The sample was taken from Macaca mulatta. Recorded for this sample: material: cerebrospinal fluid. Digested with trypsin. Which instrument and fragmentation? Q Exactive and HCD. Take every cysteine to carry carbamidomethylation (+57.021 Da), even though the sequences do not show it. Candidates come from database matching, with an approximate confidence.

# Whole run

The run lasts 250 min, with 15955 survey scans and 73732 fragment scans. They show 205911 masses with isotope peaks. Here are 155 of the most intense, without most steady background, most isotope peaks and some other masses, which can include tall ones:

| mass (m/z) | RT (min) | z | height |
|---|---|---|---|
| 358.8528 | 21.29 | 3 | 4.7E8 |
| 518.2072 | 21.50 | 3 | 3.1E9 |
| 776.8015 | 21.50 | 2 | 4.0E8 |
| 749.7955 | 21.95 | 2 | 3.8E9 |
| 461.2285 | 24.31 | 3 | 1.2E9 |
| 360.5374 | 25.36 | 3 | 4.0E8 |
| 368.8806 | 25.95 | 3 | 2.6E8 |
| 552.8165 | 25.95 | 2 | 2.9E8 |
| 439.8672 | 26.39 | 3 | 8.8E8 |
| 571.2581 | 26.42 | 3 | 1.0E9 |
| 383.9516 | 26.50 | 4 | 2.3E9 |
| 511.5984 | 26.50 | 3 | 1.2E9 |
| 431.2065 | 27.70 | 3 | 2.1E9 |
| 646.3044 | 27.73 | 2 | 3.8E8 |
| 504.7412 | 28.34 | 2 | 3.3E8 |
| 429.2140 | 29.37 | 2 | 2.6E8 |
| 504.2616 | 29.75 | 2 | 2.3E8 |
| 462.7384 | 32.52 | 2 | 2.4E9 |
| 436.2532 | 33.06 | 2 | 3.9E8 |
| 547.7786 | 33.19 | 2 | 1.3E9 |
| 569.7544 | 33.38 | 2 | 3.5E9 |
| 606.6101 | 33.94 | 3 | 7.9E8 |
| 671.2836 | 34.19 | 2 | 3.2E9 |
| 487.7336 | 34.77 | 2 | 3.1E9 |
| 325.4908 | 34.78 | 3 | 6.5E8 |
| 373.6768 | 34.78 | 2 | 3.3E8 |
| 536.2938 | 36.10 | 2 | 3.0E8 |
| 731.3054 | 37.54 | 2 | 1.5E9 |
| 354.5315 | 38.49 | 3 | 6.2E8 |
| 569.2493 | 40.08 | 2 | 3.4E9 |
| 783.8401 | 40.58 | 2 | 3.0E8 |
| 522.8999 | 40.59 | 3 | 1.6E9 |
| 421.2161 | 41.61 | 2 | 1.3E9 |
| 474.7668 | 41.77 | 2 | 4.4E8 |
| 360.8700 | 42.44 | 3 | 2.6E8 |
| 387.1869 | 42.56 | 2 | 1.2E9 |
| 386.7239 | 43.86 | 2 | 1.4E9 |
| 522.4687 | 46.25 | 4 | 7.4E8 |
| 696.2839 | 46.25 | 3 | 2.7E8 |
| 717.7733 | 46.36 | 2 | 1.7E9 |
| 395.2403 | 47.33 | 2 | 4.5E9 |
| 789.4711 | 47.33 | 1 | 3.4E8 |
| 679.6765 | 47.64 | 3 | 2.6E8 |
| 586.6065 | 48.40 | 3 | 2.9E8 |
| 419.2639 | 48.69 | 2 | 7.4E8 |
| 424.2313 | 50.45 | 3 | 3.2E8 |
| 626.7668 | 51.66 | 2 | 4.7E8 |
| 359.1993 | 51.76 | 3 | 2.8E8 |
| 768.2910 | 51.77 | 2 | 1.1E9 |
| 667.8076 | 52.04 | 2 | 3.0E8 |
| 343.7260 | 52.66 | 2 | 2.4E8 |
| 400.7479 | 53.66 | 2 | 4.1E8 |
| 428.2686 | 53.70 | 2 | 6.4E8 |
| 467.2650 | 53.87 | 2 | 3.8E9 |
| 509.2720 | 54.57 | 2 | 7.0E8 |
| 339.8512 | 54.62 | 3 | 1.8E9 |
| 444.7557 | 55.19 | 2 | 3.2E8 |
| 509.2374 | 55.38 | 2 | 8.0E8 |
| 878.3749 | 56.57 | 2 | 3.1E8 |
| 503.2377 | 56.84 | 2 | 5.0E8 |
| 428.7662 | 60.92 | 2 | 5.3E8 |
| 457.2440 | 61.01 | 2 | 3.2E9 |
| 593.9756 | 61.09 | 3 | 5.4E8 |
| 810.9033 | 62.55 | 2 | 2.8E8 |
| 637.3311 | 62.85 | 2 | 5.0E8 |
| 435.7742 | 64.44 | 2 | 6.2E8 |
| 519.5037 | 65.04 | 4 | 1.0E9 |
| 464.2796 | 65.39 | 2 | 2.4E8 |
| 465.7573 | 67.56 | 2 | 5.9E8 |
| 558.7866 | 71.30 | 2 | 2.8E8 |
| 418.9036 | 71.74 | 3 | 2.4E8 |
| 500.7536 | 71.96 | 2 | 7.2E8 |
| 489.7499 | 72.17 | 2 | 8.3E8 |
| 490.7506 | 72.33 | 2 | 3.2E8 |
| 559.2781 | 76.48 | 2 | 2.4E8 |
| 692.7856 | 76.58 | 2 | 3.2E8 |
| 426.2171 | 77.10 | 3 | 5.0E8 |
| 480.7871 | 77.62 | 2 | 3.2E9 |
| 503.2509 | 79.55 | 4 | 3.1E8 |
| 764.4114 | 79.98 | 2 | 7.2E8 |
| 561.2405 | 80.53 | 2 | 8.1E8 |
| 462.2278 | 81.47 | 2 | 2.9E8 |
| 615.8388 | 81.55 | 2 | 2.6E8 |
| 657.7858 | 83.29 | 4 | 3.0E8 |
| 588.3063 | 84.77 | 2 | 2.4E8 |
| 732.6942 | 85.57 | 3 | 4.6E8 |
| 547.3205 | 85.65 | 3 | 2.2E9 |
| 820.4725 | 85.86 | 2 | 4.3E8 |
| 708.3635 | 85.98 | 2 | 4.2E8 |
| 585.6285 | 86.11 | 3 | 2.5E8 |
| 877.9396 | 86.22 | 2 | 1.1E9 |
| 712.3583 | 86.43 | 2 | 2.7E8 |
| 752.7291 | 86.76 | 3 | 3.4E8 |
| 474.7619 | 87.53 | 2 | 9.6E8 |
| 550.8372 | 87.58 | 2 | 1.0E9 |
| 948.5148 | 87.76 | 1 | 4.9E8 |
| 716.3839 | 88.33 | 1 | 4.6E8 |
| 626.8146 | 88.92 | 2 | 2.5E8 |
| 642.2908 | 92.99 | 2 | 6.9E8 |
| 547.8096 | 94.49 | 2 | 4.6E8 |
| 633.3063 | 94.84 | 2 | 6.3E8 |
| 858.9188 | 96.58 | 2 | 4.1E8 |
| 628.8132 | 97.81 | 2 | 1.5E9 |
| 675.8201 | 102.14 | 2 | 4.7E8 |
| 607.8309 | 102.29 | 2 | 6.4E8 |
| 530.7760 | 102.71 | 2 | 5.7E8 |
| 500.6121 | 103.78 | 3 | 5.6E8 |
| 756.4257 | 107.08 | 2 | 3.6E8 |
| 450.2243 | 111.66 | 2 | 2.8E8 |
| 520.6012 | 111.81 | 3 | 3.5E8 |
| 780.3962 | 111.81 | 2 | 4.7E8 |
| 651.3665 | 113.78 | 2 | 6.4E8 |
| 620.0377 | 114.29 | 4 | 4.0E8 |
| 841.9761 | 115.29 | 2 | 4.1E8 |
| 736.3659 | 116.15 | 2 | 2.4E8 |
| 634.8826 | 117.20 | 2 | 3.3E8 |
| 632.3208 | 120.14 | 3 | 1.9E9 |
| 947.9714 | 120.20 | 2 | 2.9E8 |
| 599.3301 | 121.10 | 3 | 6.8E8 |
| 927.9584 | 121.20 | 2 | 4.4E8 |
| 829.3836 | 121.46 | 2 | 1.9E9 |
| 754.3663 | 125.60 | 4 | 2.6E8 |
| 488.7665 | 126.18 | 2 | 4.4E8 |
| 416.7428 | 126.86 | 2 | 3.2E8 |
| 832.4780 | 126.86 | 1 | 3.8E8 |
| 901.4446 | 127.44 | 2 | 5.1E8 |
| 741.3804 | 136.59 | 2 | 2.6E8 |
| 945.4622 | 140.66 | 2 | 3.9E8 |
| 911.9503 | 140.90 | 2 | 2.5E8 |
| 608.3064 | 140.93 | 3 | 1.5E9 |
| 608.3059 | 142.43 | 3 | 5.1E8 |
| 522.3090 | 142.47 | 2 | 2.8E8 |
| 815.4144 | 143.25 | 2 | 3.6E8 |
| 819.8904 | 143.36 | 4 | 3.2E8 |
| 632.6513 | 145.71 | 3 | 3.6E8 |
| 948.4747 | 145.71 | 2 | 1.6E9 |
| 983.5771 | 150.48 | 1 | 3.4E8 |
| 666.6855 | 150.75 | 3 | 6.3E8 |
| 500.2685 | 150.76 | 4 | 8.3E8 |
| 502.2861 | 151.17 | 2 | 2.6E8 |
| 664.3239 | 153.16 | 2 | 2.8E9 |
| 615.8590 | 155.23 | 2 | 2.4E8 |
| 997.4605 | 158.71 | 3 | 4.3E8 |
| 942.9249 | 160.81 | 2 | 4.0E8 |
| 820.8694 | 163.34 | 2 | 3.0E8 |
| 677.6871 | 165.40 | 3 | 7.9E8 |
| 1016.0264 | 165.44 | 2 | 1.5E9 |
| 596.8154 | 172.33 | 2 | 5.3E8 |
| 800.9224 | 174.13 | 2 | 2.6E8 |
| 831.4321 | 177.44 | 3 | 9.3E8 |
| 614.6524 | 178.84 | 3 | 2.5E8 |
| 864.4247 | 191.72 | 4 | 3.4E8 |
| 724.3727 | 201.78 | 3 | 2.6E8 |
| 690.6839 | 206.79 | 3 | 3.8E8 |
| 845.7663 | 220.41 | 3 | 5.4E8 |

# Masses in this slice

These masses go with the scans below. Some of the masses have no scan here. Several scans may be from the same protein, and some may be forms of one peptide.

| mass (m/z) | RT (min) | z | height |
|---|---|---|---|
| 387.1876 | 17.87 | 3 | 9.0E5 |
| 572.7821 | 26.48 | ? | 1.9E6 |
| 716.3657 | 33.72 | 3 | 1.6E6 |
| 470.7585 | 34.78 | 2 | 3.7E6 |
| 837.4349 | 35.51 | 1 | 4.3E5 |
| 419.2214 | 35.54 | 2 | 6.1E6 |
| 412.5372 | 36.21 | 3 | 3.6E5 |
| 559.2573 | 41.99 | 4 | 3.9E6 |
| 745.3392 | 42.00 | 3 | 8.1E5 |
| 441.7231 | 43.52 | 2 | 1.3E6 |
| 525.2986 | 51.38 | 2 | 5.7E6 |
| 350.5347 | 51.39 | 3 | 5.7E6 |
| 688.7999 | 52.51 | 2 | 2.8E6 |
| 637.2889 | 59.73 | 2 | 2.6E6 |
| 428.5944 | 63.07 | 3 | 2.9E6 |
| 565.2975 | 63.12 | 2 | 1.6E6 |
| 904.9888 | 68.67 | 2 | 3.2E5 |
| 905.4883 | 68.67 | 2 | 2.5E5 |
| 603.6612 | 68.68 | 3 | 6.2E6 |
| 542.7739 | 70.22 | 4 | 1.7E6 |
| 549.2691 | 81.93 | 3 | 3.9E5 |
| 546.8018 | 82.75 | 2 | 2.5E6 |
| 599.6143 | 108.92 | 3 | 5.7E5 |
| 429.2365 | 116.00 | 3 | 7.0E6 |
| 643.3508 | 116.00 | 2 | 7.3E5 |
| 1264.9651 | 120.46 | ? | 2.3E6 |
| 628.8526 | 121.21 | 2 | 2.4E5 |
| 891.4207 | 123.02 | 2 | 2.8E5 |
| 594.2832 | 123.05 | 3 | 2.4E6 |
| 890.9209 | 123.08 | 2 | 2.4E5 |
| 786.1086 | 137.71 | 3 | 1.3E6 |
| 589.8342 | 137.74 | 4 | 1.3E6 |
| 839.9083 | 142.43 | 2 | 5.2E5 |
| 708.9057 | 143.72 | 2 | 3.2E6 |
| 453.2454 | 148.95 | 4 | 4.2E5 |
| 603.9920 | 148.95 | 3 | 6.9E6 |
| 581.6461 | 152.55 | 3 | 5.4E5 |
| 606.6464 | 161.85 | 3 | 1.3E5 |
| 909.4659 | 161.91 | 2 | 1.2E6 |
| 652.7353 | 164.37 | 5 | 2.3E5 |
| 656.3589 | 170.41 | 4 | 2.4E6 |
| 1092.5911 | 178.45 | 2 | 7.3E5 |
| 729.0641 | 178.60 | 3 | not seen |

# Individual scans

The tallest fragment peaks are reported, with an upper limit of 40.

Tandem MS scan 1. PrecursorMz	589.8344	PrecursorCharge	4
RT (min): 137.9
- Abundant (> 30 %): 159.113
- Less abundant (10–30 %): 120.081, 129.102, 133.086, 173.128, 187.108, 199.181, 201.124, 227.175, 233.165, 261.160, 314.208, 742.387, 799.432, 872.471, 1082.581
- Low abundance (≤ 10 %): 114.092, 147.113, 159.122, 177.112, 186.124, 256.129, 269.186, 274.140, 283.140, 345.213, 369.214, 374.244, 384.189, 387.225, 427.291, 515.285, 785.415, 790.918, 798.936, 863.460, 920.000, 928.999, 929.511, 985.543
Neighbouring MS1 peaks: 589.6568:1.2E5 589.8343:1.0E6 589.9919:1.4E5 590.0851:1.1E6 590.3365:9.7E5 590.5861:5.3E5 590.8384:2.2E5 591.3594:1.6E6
Assignments:
y1 +K	147.113
y7	785.415
y9 +TV	985.543
y10 +P	1082.581
y14++	742.387
y15++ +L	798.936
y16++ +F	872.471
y17++ +I	928.999
b2 +SV	187.108
b3 +S	274.140
b4 +L	387.225
y1-H2O	129.102
y16-H2O++	863.460
y17-H2O++	920.000
b3-H2O	256.129
b4-H2O	369.214
a2	159.113
int(SL-CO)	173.128
int(GK)	186.124
int(LI-CO)	199.181
int(SL)	201.124
int(LI)	227.175
int(IF-CO)	233.165
int(IF)	261.160
int(SLI)	314.208
int(IIF)	374.244
int(SLII)	427.291
imm(F)	120.081
Putative peptide: SVSLIIFLTDGKPTVGETHTLK
Confidence: 0.99
Competing matches: n/a

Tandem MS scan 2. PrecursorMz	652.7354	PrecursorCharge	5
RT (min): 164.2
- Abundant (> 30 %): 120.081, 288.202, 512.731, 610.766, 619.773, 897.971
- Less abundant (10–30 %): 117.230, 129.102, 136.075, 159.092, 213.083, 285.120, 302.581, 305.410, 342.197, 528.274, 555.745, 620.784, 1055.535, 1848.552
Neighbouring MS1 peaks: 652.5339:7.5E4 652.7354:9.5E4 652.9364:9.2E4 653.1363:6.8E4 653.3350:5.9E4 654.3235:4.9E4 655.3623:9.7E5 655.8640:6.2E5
Assignments:
y2 +IR	288.202
y15++	897.971
b10++	555.745
b11++ +Q	619.773
b2-NH3++	120.081
b11-H2O++	610.766
imm(Y)	136.075
Putative peptide: RVHEEEDAGSQLIGFYDEIRTPLLSDIR picked at isotope +1
Confidence: 0.60
Competing matches: something unlisted 0.40

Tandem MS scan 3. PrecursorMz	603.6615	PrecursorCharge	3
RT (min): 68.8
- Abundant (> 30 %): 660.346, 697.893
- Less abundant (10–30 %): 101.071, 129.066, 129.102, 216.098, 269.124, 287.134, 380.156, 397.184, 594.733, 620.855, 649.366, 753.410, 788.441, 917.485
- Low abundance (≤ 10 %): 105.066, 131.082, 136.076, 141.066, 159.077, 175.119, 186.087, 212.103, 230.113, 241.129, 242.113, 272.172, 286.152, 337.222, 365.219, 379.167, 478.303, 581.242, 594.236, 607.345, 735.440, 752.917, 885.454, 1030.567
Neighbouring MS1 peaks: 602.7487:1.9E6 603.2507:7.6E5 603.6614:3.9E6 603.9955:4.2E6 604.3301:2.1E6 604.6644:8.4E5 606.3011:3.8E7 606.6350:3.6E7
Assignments:
y1 +R	175.119
y2 +P	272.172
y5 +PYQ	660.346
y6 +K	788.441
y7 +E	917.485
y8 +L	1030.567
y10++ +PL	620.855
y11++ +G	649.366
y12++ +P	697.893
b2 +GA	129.066
b3 +G	186.087
b4 +T	287.134
y13-H2O++	752.917
y13-NH3++	753.410
b4-H2O	269.124
b5-H2O	397.184
a2	101.071
int(GT-CO)	131.082
int(GT-H2O)	141.066
int(GT)	159.077
int(TQ-H2O)	212.103
int(TQ)	230.113
int(PGPL)	365.219
int(PGPLL)	478.303
int(PGPLLE)	607.345
imm(Y)	136.076
Putative peptide: GAGTQPGPLLEKPYQPR
Confidence: 0.99
Competing matches: n/a

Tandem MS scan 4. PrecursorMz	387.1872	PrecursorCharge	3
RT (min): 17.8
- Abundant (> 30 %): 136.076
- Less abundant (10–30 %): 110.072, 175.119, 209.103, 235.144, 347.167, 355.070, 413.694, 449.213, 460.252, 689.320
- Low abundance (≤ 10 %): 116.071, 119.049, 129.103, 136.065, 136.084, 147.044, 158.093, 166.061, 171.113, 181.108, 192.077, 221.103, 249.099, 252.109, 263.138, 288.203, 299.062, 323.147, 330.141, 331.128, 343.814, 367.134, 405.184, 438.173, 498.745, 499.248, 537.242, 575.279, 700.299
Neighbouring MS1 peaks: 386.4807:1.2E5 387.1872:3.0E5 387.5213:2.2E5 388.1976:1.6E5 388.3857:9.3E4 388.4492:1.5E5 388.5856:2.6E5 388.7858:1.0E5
Assignments:
y1 +R	175.119
y3 +GD	347.167
y4 +I	460.252
y5 +D	575.279
y6 +N	689.320
y7++ +H	413.694
y8++ +A	449.213
y9++ +V	498.745
b2 +YV	263.138
b6	700.299
y1-NH3	158.093
y3-NH3	330.141
y7-NH3++	405.184
a2	235.144
int(VA)	171.113
int(AH-CO)	181.108
int(AH)	209.103
int(HN)	252.109
int(AHN)	323.147
int(HND)	367.134
int(AHND)	438.173
imm(H)	110.072
imm(Y)	136.076
y9++ isotope	499.248
Putative peptide: YVAHNDIGDR
Confidence: 0.99
Competing matches: n/a

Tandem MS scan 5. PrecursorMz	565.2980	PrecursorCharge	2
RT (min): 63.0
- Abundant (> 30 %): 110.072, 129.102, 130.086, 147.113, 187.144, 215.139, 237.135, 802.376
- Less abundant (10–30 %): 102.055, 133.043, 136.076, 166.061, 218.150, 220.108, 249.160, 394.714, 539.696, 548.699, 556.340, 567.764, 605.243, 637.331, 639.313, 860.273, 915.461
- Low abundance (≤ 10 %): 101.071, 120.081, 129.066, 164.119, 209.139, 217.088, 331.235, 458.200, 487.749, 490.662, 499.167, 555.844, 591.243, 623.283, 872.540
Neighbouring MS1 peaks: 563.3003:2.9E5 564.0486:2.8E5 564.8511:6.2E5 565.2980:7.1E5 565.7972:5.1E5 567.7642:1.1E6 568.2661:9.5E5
Assignments:
y1 +K	147.113
y5	639.313
y6 +Y	802.376
y7 +I	915.461
b2 +TL	215.139
y1-H2O	129.102
y1-NH3	130.086
a2	187.144
imm(Y)	136.076
Putative peptide: TLIYNTNYK
Confidence: 0.99
Competing matches: n/a

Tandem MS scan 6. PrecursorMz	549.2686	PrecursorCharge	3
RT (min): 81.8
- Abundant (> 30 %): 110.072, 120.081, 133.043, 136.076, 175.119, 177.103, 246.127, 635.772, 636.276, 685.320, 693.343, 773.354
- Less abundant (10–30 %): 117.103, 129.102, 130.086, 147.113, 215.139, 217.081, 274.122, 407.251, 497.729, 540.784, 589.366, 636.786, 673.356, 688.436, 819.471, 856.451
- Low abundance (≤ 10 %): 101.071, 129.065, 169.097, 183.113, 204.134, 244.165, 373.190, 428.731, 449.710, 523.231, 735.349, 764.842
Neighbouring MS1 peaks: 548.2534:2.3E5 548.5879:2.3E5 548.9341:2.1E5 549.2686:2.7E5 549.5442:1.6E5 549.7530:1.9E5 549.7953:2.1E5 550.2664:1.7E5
Assignments:
y1 +R	175.119
y5	589.366
y6 +V	688.436
y7 +M	819.471
y12++	693.343
y13++ +C	773.354
b11++	635.772
y13-NH3++	764.842
imm(Q)	101.071
imm(H)	110.072
imm(C(cam))	133.043
b11++ isotope	636.276
Putative peptide: VCDGQEHMVTISLR picked at isotope +1
Confidence: 0.99
Competing matches: n/a

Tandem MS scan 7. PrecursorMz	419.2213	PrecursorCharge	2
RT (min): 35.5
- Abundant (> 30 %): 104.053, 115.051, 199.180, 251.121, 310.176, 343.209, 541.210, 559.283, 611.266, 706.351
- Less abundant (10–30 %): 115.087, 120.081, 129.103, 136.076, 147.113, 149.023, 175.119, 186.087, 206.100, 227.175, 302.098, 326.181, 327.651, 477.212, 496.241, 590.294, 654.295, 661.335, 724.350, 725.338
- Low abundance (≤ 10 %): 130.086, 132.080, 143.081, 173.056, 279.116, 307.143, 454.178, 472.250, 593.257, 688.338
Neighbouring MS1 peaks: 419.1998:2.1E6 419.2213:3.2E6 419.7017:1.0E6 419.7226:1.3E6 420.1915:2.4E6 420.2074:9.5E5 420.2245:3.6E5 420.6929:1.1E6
Assignments:
y1 +K	147.113
y2 +Y	310.176
y4 +GE	496.241
y5 +D	611.266
y6 +I	724.350
b2 +LI	227.175
y1-H2O	129.103
y1-NH3	130.086
y5-H2O	593.257
a2	199.180
int(DGE)	302.098
imm(Y)	136.076
Putative peptide: LIDGEYK
Confidence: 0.90
Competing matches: n/a
Looks chimeric with: MFSEPAR, 2+, precursor 419.20. Ions: y1 175.119, b2 279.116, y3 343.209, y4 472.250, y5 559.283, y6 706.351

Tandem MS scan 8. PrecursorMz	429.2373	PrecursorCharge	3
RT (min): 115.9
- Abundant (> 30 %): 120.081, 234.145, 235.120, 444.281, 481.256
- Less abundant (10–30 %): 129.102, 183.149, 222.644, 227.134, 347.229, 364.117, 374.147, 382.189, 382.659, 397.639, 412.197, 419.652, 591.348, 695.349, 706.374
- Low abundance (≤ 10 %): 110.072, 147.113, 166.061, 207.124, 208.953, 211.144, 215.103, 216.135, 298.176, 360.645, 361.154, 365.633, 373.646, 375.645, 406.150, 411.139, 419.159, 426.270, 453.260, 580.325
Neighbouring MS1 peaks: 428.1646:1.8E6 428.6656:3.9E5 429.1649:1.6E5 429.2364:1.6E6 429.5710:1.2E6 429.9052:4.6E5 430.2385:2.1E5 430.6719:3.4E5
Assignments:
y1 +K	147.113
y2 +S	234.145
y3 +L	347.229
y4 +P	444.281
y4++	222.644
y5 +F	591.348
y6 +D	706.374
b2 +PH	235.120
b3 +F	382.189
b4 +V	481.256
b5 +V	580.325
b6 +D	695.349
y1-H2O	129.102
y2-H2O	216.135
y4-H2O	426.270
a2	207.124
a4	453.260
int(PL-CO)	183.149
int(PL)	211.144
int(VD)	215.103
int(PLS)	298.176
imm(H)	110.072
imm(F)	120.081
Putative peptide: PHFVVDFPLSK
Confidence: 0.99
Competing matches: n/a

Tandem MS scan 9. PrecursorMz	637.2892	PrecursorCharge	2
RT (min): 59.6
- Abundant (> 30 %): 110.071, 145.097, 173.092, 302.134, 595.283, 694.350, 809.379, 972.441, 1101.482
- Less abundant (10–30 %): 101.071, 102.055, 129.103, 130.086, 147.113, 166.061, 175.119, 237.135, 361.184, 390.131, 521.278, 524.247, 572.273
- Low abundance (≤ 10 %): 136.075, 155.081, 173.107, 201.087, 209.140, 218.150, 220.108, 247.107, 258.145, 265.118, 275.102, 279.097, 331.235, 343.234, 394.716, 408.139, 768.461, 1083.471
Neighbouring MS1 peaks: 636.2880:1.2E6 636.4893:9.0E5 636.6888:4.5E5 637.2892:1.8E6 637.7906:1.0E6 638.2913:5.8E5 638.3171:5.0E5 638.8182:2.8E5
Assignments:
y1 +R	175.119
y3 +GE	361.184
y4 +Y	524.247
y5 +A	595.283
y6 +V	694.350
y7 +D	809.379
y8 +Y	972.441
y9 +E	1101.482
b2 +TA	173.092
b3 +E	302.134
y9-H2O	1083.471
b2-H2O	155.081
a2	145.097
int(AE)	201.087
int(YD)	279.097
int(EYD-H2O)	390.131
int(EYD)	408.139
imm(E)	102.055
imm(Y)	136.075
Putative peptide: TAEYDVAYGER
Confidence: 0.99
Competing matches: n/a

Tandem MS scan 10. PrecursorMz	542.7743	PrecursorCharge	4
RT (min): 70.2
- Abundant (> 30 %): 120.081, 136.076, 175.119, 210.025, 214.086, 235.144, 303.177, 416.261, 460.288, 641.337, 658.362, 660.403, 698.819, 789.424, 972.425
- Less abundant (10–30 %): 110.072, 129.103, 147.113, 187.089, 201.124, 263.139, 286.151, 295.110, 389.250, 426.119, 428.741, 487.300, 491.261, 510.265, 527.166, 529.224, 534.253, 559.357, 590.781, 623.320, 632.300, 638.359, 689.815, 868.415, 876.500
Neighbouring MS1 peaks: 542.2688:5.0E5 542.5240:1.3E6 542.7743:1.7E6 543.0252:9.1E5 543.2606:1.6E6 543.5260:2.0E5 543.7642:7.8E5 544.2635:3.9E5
Assignments:
y1 +R	175.119
y2 +Q	303.177
y3 +L	416.261
y4 +A	487.300
y6 +NG	658.362
b2 +VY	263.139
b7	868.415
b11++	590.781
b13++ +TD	698.819
y2-NH3	286.151
y6-NH3	641.337
b12-H2O++	632.300
b13-H2O++	689.815
a2	235.144
int(PTGGTD)	529.224
imm(H)	110.072
imm(Y)	136.076
Putative peptide: VYIHHMSPTGGTDINGALQR picked at isotope +1
Confidence: 0.90
Competing matches: n/a

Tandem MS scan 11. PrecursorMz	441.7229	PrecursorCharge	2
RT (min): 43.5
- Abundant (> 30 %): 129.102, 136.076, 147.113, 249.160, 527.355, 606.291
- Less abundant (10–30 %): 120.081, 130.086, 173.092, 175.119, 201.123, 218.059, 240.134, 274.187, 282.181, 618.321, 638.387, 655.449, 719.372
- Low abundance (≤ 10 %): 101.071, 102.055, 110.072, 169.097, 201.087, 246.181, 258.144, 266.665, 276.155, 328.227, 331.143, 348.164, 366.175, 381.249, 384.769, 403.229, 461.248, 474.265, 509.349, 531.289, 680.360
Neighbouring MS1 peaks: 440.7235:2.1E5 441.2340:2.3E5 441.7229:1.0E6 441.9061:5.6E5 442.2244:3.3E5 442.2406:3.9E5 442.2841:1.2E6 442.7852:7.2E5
Assignments:
y1 +K	147.113
y2 +E	276.155
y5 +GCI	606.291
y6 +L	719.372
y1-H2O	129.102
y1-NH3	130.086
y2-H2O	258.144
a2	249.160
int(LGC)	331.143
imm(E)	102.055
imm(Y)	136.076
Putative peptide: YLGCIEK
Confidence: 0.85
Competing matches: something unlisted 0.15

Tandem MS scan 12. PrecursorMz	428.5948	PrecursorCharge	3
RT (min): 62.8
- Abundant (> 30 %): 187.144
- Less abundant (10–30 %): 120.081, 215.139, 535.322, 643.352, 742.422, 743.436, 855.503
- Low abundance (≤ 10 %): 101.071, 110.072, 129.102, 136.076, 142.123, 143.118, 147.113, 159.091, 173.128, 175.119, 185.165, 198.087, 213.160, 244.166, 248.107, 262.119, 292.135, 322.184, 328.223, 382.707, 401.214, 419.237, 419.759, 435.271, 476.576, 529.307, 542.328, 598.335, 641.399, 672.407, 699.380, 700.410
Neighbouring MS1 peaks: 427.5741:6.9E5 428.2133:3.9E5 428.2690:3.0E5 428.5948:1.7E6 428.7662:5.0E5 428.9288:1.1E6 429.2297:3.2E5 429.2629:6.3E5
Assignments:
y1 +R	175.119
y3 +PE	401.214
y4 +K	529.307
y5 +N	643.352
y5++	322.184
y6 +V	742.422
y7 +L	855.503
y9++ +TI	535.322
b2 +TI	215.139
a2	187.144
int(LV-CO)	185.165
int(LV)	213.160
int(ITI)	328.223
Putative peptide: TITILVNKPER
Confidence: 0.99
Competing matches: n/a

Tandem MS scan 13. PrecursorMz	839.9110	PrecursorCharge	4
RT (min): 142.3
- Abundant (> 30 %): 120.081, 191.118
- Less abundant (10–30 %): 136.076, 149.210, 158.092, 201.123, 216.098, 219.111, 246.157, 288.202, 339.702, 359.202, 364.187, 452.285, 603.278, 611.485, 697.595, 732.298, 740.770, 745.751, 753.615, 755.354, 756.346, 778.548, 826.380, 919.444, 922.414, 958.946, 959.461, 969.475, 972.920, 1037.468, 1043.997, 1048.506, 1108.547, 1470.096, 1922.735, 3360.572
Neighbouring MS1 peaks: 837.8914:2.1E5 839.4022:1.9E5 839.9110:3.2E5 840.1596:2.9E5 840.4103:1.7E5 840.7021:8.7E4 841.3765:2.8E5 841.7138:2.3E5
Assignments:
y2 +AR	246.157
y5 +NQD	603.278
y9	1048.506
y17++	958.946
y19++ +GL	1043.997
b6	755.354
y1-NH3	158.092
imm(F)	120.081
imm(Y)	136.076
Putative peptide: HHLGFYIANSEGLSSNCHGLLGQFLNQDAR picked at isotope +1
Confidence: 0.55
Competing matches: something unlisted 0.45

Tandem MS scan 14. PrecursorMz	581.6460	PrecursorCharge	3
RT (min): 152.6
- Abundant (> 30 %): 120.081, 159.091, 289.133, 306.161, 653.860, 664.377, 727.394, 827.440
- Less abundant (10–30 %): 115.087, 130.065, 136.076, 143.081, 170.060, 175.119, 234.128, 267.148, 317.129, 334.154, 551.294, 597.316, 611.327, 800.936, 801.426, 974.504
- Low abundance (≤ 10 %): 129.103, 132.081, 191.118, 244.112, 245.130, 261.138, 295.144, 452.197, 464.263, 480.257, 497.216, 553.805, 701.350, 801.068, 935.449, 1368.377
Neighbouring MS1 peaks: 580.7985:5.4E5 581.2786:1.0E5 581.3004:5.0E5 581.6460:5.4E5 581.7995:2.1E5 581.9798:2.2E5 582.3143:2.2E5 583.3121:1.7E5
Assignments:
y1 +R	175.119
y8++	553.805
y9++ +S	597.316
y10++ +L	653.860
y11++ +F	727.394
y12++ +F	800.936
b2 +AA	143.081
y13-H2O++	827.440
a2	115.087
int(FF-CO)	267.148
int(FF)	295.144
imm(F)	120.081
imm(Y)	136.076
Putative peptide: AAFFLSYEELLQRR
Confidence: 0.90
Competing matches: n/a
Looks chimeric with: WFYIASAFR, 2+, precursor 580.80. Ions: b2 334.154, y4 480.257, b3 497.216, y5 551.294, y6 664.377, y8 974.504

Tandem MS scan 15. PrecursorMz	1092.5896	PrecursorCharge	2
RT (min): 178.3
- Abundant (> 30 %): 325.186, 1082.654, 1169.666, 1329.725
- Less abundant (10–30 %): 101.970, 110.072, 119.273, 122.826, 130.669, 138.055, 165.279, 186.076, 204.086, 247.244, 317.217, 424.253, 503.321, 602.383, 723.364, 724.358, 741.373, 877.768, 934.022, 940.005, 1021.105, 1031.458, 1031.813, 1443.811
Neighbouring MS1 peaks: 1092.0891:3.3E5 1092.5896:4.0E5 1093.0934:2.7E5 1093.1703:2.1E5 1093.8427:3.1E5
Assignments:
y3 +GIK	317.217
y5 +SV	503.321
y6 +V	602.383
y11	1082.654
y12 +S	1169.666
y13 +C	1329.725
b7	741.373
b7-H2O	723.364
b7-NH3	724.358
int(PLN)	325.186
int(PLNV)	424.253
Putative peptide: DTTPLNVLCSPGVQVVSVGIK picked at isotope +1
Confidence: 0.90
Competing matches: n/a

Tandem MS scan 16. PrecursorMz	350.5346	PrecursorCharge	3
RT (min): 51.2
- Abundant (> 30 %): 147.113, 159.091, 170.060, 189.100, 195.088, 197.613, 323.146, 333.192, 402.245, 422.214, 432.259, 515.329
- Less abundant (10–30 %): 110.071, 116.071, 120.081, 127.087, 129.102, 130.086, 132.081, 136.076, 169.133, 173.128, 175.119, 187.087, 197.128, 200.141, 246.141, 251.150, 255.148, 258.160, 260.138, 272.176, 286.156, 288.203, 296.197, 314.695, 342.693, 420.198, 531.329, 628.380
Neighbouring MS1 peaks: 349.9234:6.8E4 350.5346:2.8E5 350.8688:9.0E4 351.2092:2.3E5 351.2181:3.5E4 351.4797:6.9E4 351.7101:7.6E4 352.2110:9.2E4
Assignments:
y1 +K	147.113
y2 +W	333.192
y3 +V	432.259
y4 +V	531.329
y5 +P	628.380
y5++	314.695
b2 +GH	195.088
b3 +Q	323.146
b4 +V	422.214
b5++ +P	260.138
y1-H2O	129.102
y1-NH3	130.086
int(VP-CO)	169.133
int(VP)	197.128
int(VW-CO)	258.160
int(VW)	286.156
int(VPV)	296.197
imm(H)	110.071
imm(W)	159.091
Putative peptide: GHQVPVVWK
Confidence: 0.99
Competing matches: n/a

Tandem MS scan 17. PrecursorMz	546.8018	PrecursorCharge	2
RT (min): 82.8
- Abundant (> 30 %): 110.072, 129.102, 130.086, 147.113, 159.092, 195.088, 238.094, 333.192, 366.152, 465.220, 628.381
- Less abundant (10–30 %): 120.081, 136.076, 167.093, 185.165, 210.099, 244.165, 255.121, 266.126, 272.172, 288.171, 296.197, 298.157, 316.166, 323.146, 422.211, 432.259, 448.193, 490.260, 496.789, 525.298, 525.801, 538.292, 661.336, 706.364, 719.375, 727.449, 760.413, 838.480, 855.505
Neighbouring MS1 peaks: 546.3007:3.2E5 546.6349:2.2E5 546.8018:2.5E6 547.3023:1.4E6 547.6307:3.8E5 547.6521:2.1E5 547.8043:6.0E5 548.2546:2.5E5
Against scan 16, the neutral mass is about 43.01 Da heavier. Shared peaks include scan 16's y1, y2, y3 and y5. Moved by the same mass: that scan's b2 to 238.094, b3 to 366.152, b4 to 465.220.
Assignments:
y1 +K	147.113
y2 +W	333.192
y3 +V	432.259
y5 +PV	628.381
y6 +V	727.449
y7 +Q	855.505
y8++ +H	496.789
b2 +(+43.01)-GH	238.094
b3 +Q	366.152
b4 +V	465.220
b6 +PV	661.336
b7 +V	760.413
y1-H2O	129.102
y1-NH3	130.086
y2-NH3	316.166
y7-NH3	838.480
b4-NH3	448.193
a2	210.099
p-NH3++	538.292
int(HQ)	266.126
int(VPV)	296.197
imm(H)	110.072
imm(W)	159.092
Putative peptide: (+43.01)-GHQVPVVWK
Confidence: 0.90
Competing matches: n/a

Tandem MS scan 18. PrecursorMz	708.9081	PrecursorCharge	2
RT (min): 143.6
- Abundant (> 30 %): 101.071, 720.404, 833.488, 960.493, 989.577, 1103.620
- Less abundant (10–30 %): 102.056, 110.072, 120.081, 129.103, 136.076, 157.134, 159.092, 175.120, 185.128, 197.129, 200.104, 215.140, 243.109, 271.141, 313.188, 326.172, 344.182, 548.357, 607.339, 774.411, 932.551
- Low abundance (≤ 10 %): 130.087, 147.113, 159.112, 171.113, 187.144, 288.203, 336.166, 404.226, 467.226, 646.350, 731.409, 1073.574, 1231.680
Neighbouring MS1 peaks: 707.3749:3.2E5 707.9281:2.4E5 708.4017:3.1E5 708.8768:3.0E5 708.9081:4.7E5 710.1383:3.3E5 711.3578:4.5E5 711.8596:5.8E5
Assignments:
y1 +R	175.120
y2 +I	288.203
y4 +FI	548.357
y6 +GD	720.404
y7 +L	833.488
y8 +V	932.551
y9 +G	989.577
y10 +N	1103.620
y11 +Q	1231.680
b2 +IA	185.128
b3 +Q	313.188
y5-NH3	646.350
y11-H2O++	607.339
b5-NH3	467.226
a2	157.134
int(LG)	171.113
int(AQ)	200.104
int(QN)	243.109
int(NGV)	271.141
imm(Q)	101.071
imm(F)	120.081
Putative peptide: IAQNGVLGDFIIR picked at isotope +1
Confidence: 0.99
Competing matches: n/a

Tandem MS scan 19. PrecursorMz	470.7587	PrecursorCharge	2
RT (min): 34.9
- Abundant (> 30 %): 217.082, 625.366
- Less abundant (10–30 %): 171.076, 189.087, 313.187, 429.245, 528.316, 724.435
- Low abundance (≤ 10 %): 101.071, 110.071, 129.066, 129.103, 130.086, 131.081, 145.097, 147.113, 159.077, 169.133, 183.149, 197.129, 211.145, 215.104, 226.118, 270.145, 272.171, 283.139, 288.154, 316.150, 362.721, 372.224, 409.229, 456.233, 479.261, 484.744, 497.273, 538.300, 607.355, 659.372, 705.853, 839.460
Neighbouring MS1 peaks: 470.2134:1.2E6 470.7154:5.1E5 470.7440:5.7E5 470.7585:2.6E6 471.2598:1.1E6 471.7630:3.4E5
Assignments:
y1 +K	147.113
y3 +PQ	372.224
y4 +G	429.245
y5 +V	528.316
y6 +P	625.366
y6++	313.187
y7 +V	724.435
y7++	362.721
y8 +D	839.460
b2 +TD	217.082
b3 +V	316.150
y1-H2O	129.103
y1-NH3	130.086
a2	189.087
a3	288.154
int(VP-CO)	169.133
int(VP)	197.129
int(DV)	215.104
int(PQ)	226.118
int(GPQ)	283.139
int(PVGPQ)	479.261
imm(Q)	101.071
Putative peptide: TDVPVGPQK
Confidence: 0.99
Competing matches: n/a

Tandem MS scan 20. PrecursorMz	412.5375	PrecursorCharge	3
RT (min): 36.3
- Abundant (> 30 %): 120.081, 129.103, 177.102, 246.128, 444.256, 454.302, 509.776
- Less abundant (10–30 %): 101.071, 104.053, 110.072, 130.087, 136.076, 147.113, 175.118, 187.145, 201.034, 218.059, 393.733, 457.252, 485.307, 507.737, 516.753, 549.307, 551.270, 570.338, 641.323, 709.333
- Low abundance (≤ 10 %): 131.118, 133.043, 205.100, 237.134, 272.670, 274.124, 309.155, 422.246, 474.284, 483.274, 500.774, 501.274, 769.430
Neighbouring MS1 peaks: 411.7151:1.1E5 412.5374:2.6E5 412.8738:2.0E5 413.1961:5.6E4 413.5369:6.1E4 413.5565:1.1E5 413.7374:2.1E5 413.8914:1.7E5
Assignments:
y1 +R	175.118
y4++ +VNR	272.670
y6++ +LE	393.733
y7++ +T	444.256
y8++ +M	509.776
b2 +GC	218.059
y6-NH3	769.430
y8-H2O++	500.774
imm(M)	104.053
imm(C(cam))	133.043
y8-H2O++ isotope	501.274
Putative peptide: GCMTLEVNRR
Confidence: 0.99
Competing matches: n/a

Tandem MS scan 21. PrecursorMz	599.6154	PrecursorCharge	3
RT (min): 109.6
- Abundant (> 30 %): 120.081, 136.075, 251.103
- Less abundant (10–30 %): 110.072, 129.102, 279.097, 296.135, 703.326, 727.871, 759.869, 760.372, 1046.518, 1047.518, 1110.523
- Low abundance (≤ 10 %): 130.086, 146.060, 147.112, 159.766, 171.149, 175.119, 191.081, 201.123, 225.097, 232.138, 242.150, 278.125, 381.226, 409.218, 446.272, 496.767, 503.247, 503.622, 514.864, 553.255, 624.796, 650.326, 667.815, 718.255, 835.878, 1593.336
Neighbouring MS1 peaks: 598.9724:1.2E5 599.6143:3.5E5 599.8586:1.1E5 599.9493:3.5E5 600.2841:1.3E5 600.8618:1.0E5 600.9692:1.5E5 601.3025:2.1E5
Assignments:
y1 +R	175.119
y2 +G	232.138
y4 +TL	446.272
y6 +GM(+15.99)	650.326
y10	1110.523
y12++ +SH	667.815
y13++ +A	703.326
y14++ +L	759.869
b2 +DY	279.097
y10-CH4SO	1046.518
y14-CH4SO++	727.871
a2	251.103
int(SH)	225.097
int(ASH-H2O)	278.125
int(ASH)	296.135
int(LASH)	409.218
imm(H)	110.072
imm(F)	120.081
imm(Y)	136.075
y14++ isotope	760.372
y10-CH4SO isotope	1047.518
Putative peptide: DYLASHPFDTGM(+15.99)TLGR
Confidence: 0.99
Competing matches: n/a

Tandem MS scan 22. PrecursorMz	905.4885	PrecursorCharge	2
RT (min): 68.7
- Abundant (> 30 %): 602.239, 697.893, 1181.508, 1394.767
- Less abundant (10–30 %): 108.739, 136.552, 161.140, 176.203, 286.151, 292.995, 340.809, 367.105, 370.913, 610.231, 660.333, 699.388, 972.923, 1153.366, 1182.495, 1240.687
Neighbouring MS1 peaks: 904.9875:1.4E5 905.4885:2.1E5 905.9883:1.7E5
Assignments:
y5	660.333
y10	1240.687
y12 +PG	1394.767
y12++	697.893
Putative peptide: GAGTQPGPLLEKPYQPR picked at isotope +1
Confidence: 0.60
Competing matches: something unlisted 0.40

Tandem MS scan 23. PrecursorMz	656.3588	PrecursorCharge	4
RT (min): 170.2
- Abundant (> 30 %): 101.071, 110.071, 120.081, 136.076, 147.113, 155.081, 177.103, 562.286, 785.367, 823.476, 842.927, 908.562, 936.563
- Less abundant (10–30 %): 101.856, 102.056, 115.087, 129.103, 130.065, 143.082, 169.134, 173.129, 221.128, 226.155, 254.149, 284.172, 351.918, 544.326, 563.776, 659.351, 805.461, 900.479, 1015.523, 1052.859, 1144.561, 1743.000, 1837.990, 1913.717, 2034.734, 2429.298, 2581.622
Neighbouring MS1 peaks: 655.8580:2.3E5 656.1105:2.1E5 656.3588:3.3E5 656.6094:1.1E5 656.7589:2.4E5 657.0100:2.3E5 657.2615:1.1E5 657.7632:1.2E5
Assignments:
y1 +K	147.113
y2 +H	284.172
y4 +LF	544.326
y5 +D	659.351
y8 +DLQ	1015.523
y9 +E	1144.561
y15++	842.927
y15+++	562.286
b2 +AA	143.082
b8	823.476
b9 +L	936.563
y1-H2O	129.103
y9-H2O++	563.776
b8-H2O	805.461
a2	115.087
a9	908.562
int(PG)	155.081
int(PGV)	254.149
imm(Q)	101.071
imm(E)	102.056
imm(H)	110.071
imm(F)	120.081
Putative peptide: AAQLRPVSLPGVSSIEDLQDLFHK picked at isotope +2
Confidence: 0.90
Competing matches: n/a

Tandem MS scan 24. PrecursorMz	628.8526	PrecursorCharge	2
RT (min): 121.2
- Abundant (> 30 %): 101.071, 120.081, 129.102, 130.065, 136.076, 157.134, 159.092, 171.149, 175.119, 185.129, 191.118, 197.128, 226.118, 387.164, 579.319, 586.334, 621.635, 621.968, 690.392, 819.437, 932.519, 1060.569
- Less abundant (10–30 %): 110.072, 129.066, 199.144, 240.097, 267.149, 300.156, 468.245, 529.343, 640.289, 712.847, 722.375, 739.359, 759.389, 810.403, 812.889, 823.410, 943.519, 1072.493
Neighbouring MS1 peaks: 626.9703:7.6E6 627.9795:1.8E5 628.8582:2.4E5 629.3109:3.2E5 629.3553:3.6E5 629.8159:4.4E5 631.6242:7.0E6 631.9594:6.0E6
Assignments:
y1 +R	175.119
y6	690.392
y7 +E	819.437
y8 +L	932.519
y9 +Q	1060.569
y10++ +P	579.319
b2 +VP	197.128
int(PQLE)	468.245
imm(Q)	101.071
imm(F)	120.081
Putative peptide: VPQLEPAFLSR
Confidence: 0.99
Competing matches: n/a

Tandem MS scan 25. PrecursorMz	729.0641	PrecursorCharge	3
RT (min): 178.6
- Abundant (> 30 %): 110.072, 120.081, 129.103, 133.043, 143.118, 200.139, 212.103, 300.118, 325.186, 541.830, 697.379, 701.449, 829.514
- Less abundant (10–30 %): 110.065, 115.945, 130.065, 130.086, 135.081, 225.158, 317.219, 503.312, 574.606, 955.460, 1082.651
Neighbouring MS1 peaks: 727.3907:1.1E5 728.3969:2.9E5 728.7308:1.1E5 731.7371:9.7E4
Assignments:
y3 +GIK	317.219
y5 +SV	503.312
y7 +VV	701.449
y8 +Q	829.514
y11 +PGV	1082.651
y11++	541.830
y1-H2O	129.103
y1-NH3	130.086
b3-H2O	300.118
int(PLN)	325.186
imm(C(cam))	133.043
Putative peptide: DTTPLNVLCSPGVQVVSVGIK picked at isotope +2
Confidence: 0.90
Competing matches: n/a

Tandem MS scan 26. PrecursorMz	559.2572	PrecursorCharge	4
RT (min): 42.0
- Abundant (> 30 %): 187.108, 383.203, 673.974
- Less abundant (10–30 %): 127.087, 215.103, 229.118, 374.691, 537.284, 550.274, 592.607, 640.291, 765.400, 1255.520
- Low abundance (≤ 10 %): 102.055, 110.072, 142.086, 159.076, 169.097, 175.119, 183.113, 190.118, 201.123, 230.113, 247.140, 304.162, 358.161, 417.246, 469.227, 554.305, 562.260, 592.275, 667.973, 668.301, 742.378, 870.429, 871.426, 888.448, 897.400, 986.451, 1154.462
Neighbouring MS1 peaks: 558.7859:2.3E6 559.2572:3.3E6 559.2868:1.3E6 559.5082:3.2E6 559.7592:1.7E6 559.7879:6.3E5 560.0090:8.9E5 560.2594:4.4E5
Assignments:
y1 +R	175.119
y2 +E	304.162
y3 +I	417.246
y4 +H	554.305
y6 +PN	765.400
y6++	383.203
y8++ +GD	469.227
y10++ +GE	562.260
y16+++	592.275
y18+++ +GS	640.291
y19+++ +T	673.974
b2 +DV	215.103
y4-NH3	537.284
y6-NH3++	374.691
a2	187.108
int(TG)	159.076
int(VT-H2O)	183.113
int(VT)	201.123
imm(E)	102.055
imm(H)	110.072
y16+++ isotope	592.607
Putative peptide: DVTGSPRPEGDGEGDPNHIER
Confidence: 0.99
Competing matches: n/a

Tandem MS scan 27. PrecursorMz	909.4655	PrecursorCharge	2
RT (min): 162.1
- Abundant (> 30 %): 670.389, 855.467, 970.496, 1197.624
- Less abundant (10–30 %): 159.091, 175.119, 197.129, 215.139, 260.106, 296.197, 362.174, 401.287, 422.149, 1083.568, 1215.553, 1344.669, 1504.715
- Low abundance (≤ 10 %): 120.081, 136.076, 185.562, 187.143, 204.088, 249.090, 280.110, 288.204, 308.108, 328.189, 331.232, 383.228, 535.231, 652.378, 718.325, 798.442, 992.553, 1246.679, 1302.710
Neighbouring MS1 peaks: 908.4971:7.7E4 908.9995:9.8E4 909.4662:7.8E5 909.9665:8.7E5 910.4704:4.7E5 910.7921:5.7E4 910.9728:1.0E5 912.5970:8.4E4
Assignments:
y1 +R	175.119
y2 +L	288.204
y3 +I	401.287
y6 +PGD	670.389
y7 +Q	798.442
y8 +G	855.467
y9 +D	970.496
y10 +I	1083.568
y11 +N	1197.624
y13 +CF	1504.715
b2 +LT	215.139
y6-H2O	652.378
b2-H2O	197.129
b3-H2O	296.197
b6-NH3	718.325
a2	187.143
int(VC)	260.106
int(CF-CO)	280.110
int(CF)	308.108
int(CFN)	422.149
int(CFNI)	535.231
imm(F)	120.081
Putative peptide: LTVCFNIDGQPGDILR
Confidence: 0.99
Competing matches: n/a

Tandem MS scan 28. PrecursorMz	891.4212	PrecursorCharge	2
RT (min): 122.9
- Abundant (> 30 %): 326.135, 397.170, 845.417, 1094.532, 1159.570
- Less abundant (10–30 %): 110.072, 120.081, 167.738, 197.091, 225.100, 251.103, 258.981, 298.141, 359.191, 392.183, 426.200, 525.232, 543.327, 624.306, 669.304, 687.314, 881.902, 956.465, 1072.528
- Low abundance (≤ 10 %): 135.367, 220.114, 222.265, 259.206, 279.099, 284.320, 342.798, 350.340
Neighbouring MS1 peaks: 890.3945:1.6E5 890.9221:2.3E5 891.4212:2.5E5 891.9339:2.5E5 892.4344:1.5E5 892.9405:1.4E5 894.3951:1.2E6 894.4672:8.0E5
Assignments:
y10	1094.532
b2 +DY	279.099
b3 +L	392.183
b6 +ASH	687.314
b6-H2O	669.304
a2	251.103
p-H2O++	881.902
imm(H)	110.072
imm(F)	120.081
Putative peptide: DYLASHPFDTGMTLGR picked at isotope +1
Confidence: 0.60
Competing matches: something unlisted 0.40

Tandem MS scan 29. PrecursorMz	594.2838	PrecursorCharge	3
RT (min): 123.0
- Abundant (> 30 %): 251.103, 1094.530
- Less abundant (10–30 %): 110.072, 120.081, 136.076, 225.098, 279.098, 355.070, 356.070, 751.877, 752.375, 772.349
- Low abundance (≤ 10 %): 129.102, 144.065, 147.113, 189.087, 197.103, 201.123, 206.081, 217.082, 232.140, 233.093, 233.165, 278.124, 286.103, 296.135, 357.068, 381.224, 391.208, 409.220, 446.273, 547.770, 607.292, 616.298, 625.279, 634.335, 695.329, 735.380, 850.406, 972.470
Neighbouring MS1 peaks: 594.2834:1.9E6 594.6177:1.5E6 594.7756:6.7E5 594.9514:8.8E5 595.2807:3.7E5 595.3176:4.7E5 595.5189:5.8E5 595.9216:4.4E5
Against scan 21, this peptide measures about 15.99 Da lighter. Recurring here: that scan's b2, y2 and y4. Moved by the same mass, divided by the ion's charge: that scan's y6 to 634.335, y10 to 1094.530, y13++ to 695.329, y14++ to 751.877.
Assignments:
y2 +GR	232.140
y4 +TL	446.273
y6 +GM	634.335
y7 +T	735.380
y8 +D	850.406
y10 +PF	1094.530
y10++	547.770
y11++ +H	616.298
y13++ +AS	695.329
y14++ +L	751.877
b2 +DY	279.098
y11-H2O++	607.292
a2	251.103
int(DT-CO)	189.087
int(SH-CO)	197.103
int(DT)	217.082
int(SH)	225.098
int(ASH-H2O)	278.124
int(ASH)	296.135
int(LASH)	409.220
imm(H)	110.072
imm(F)	120.081
imm(Y)	136.076
y14++ isotope	752.375
Putative peptide: DYLASHPFDTGMTLGR
Confidence: 0.99
Competing matches: n/a

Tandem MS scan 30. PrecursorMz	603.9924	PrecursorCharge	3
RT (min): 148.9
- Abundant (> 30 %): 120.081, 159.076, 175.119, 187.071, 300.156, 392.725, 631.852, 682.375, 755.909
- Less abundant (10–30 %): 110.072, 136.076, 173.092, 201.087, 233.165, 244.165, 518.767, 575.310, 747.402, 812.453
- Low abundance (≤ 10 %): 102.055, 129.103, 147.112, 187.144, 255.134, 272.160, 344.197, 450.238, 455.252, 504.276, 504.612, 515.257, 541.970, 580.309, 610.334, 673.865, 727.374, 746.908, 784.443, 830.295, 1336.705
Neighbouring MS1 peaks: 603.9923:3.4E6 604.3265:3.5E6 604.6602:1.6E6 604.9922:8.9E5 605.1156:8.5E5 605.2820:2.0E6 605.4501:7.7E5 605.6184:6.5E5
Assignments:
y1 +R	175.119
y4 +PQD	515.257
y6 +LR	784.443
y6++	392.725
y7++ +D	450.238
y8++ +H	518.767
y9++ +L	575.310
y10++ +I	631.852
y11++ +T	682.375
y12++ +F	755.909
y12+++	504.276
y13++ +L	812.453
y13+++	541.970
b2 +DA	187.071
b3 +L	300.156
y11-NH3++	673.865
y12-H2O++	746.908
y12-NH3++	747.402
a2	159.076
a3	272.160
imm(H)	110.072
imm(F)	120.081
y12+++ isotope	504.612
Putative peptide: DALFTILHDLRPQDR
Confidence: 0.99
Competing matches: n/a

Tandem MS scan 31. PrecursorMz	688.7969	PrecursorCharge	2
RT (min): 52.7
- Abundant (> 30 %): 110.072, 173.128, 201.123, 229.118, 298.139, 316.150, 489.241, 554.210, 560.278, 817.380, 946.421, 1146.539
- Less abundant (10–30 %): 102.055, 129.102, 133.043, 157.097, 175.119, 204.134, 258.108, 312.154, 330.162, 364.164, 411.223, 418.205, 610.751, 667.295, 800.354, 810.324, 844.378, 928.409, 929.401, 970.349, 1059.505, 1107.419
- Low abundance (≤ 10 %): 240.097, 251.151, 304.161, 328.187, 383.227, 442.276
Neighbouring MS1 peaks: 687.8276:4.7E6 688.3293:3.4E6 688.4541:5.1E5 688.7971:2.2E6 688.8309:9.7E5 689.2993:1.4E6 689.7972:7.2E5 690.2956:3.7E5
Assignments:
y2 +GK	204.134
y3 +C	364.164
y7	810.324
y8 +C	970.349
y9 +H	1107.419
y9++	554.210
y10++ +L	610.751
b1 +(+43.01)-I	157.097
a1	129.102
imm(H)	110.072
imm(C(cam))	133.043
Putative peptide: (+43.01)-ILHCSCQACGK
Confidence: 0.75
Competing matches: something unlisted 0.25

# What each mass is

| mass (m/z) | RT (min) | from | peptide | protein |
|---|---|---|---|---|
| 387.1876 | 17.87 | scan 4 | YVAHNDIGDR | ITIH5 |
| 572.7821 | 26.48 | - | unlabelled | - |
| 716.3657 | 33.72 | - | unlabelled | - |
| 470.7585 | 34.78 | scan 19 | TDVPVGPQK | ITIH5 |
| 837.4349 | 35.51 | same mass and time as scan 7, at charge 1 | LIDGEYK | ITIH5 |
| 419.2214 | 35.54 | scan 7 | LIDGEYK | ITIH5 |
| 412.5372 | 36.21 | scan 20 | GCMTLEVNRR | GAS6 |
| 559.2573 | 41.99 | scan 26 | DVTGSPRPEGDGEGDPNHIER | ITIH5 |
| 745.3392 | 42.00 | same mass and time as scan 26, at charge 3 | DVTGSPRPEGDGEGDPNHIER | ITIH5 |
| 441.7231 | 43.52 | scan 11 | YLGCIEK | GAS6 |
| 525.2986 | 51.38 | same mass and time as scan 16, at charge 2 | GHQVPVVWK | ITIH5 |
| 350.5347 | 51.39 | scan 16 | GHQVPVVWK | ITIH5 |
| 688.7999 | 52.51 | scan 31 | (+43.01)-ILHCSCQACGK (uncertain) | NBL1, if the peptide is right |
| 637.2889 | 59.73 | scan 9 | TAEYDVAYGER | COL6A1 |
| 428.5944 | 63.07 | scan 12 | TITILVNKPER | ITIH5 |
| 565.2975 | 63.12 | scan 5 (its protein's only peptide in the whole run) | TLIYNTNYK | Anti-quaternary epitope monoclonal antibody light chain (F1D893) (rests on one peptide) |
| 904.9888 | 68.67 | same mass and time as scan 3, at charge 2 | GAGTQPGPLLEKPYQPR | ITIH5 |
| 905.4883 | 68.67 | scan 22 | GAGTQPGPLLEKPYQPR picked at isotope +1 (uncertain) | ITIH5, if the peptide is right |
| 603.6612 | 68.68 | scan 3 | GAGTQPGPLLEKPYQPR | ITIH5 |
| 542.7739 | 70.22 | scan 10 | VYIHHMSPTGGTDINGALQR picked at isotope +1 | ITIH5 |
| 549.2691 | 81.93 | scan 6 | VCDGQEHMVTISLR picked at isotope +1 | GAS6 |
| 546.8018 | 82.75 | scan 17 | (+43.01)-GHQVPVVWK | ITIH5 |
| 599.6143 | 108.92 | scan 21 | DYLASHPFDTGM(+15.99)TLGR | ITIH5 |
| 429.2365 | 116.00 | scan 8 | PHFVVDFPLSK | ITIH5 |
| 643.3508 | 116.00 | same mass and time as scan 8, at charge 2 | PHFVVDFPLSK | ITIH5 |
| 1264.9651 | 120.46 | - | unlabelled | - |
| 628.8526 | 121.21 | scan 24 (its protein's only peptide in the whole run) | VPQLEPAFLSR | LCN9 (rests on one peptide) |
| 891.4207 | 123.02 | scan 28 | DYLASHPFDTGMTLGR picked at isotope +1 (uncertain) | ITIH5, if the peptide is right |
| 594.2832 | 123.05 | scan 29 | DYLASHPFDTGMTLGR | ITIH5 |
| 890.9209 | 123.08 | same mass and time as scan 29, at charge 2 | DYLASHPFDTGMTLGR | ITIH5 |
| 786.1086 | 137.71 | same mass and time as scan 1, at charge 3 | SVSLIIFLTDGKPTVGETHTLK | ITIH5 |
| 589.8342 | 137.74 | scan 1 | SVSLIIFLTDGKPTVGETHTLK | ITIH5 |
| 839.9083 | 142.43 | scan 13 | HHLGFYIANSEGLSSNCHGLLGQFLNQDAR picked at isotope +1 (uncertain) | ITIH5, if the peptide is right |
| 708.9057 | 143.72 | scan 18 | IAQNGVLGDFIIR picked at isotope +1 | ITIH5 |
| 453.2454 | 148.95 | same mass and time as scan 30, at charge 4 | DALFTILHDLRPQDR | ITIH5 |
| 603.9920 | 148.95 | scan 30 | DALFTILHDLRPQDR | ITIH5 |
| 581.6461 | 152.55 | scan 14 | AAFFLSYEELLQRR | ITIH5 |
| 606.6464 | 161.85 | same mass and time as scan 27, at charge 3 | LTVCFNIDGQPGDILR | ITIH5 |
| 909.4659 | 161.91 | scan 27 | LTVCFNIDGQPGDILR | ITIH5 |
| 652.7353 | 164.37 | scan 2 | RVHEEEDAGSQLIGFYDEIRTPLLSDIR picked at isotope +1 (uncertain) | ITIH5, if the peptide is right |
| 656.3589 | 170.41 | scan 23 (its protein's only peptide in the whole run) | AAQLRPVSLPGVSSIEDLQDLFHK picked at isotope +2 | EF-hand domain-containing protein KIAA0494 (H9EW24) (rests on one peptide) |
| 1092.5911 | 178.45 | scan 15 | DTTPLNVLCSPGVQVVSVGIK picked at isotope +1 | COL6A1 |
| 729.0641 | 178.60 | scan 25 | DTTPLNVLCSPGVQVVSVGIK picked at isotope +2 | COL6A1 |

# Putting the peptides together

- Scans 1, 3, 4, 7, 8, 10, 12, 14, 16, 17, 18, 19, 21, 26, 27, 29 and 30: 15 peptides of Inter-alpha-trypsin inhibitor heavy chain 5 (ITIH5, F7A9P0). These scans cover residues 153-166, 249-261, 316-330, 360-379, 387-418, 543-551, 555-575, 654-670, 682-708, 743-753, 883-891 and 914-936 of its 942 residues. Scans 2, 13, 22 and 28 may belong here too.
- Scans 6, 11 and 20: 3 peptides of Growth arrest-specific protein 6 (GAS6, F6SWZ6). These scans cover residues 97-103, 574-587 and 647-656 of its 683 residues.
- Scans 9, 15 and 25: 2 peptides of Collagen alpha-1(VI) chain (COL6A1, F6ZXR6). These scans cover residues 737-757 and 991-1001 of its 1028 residues.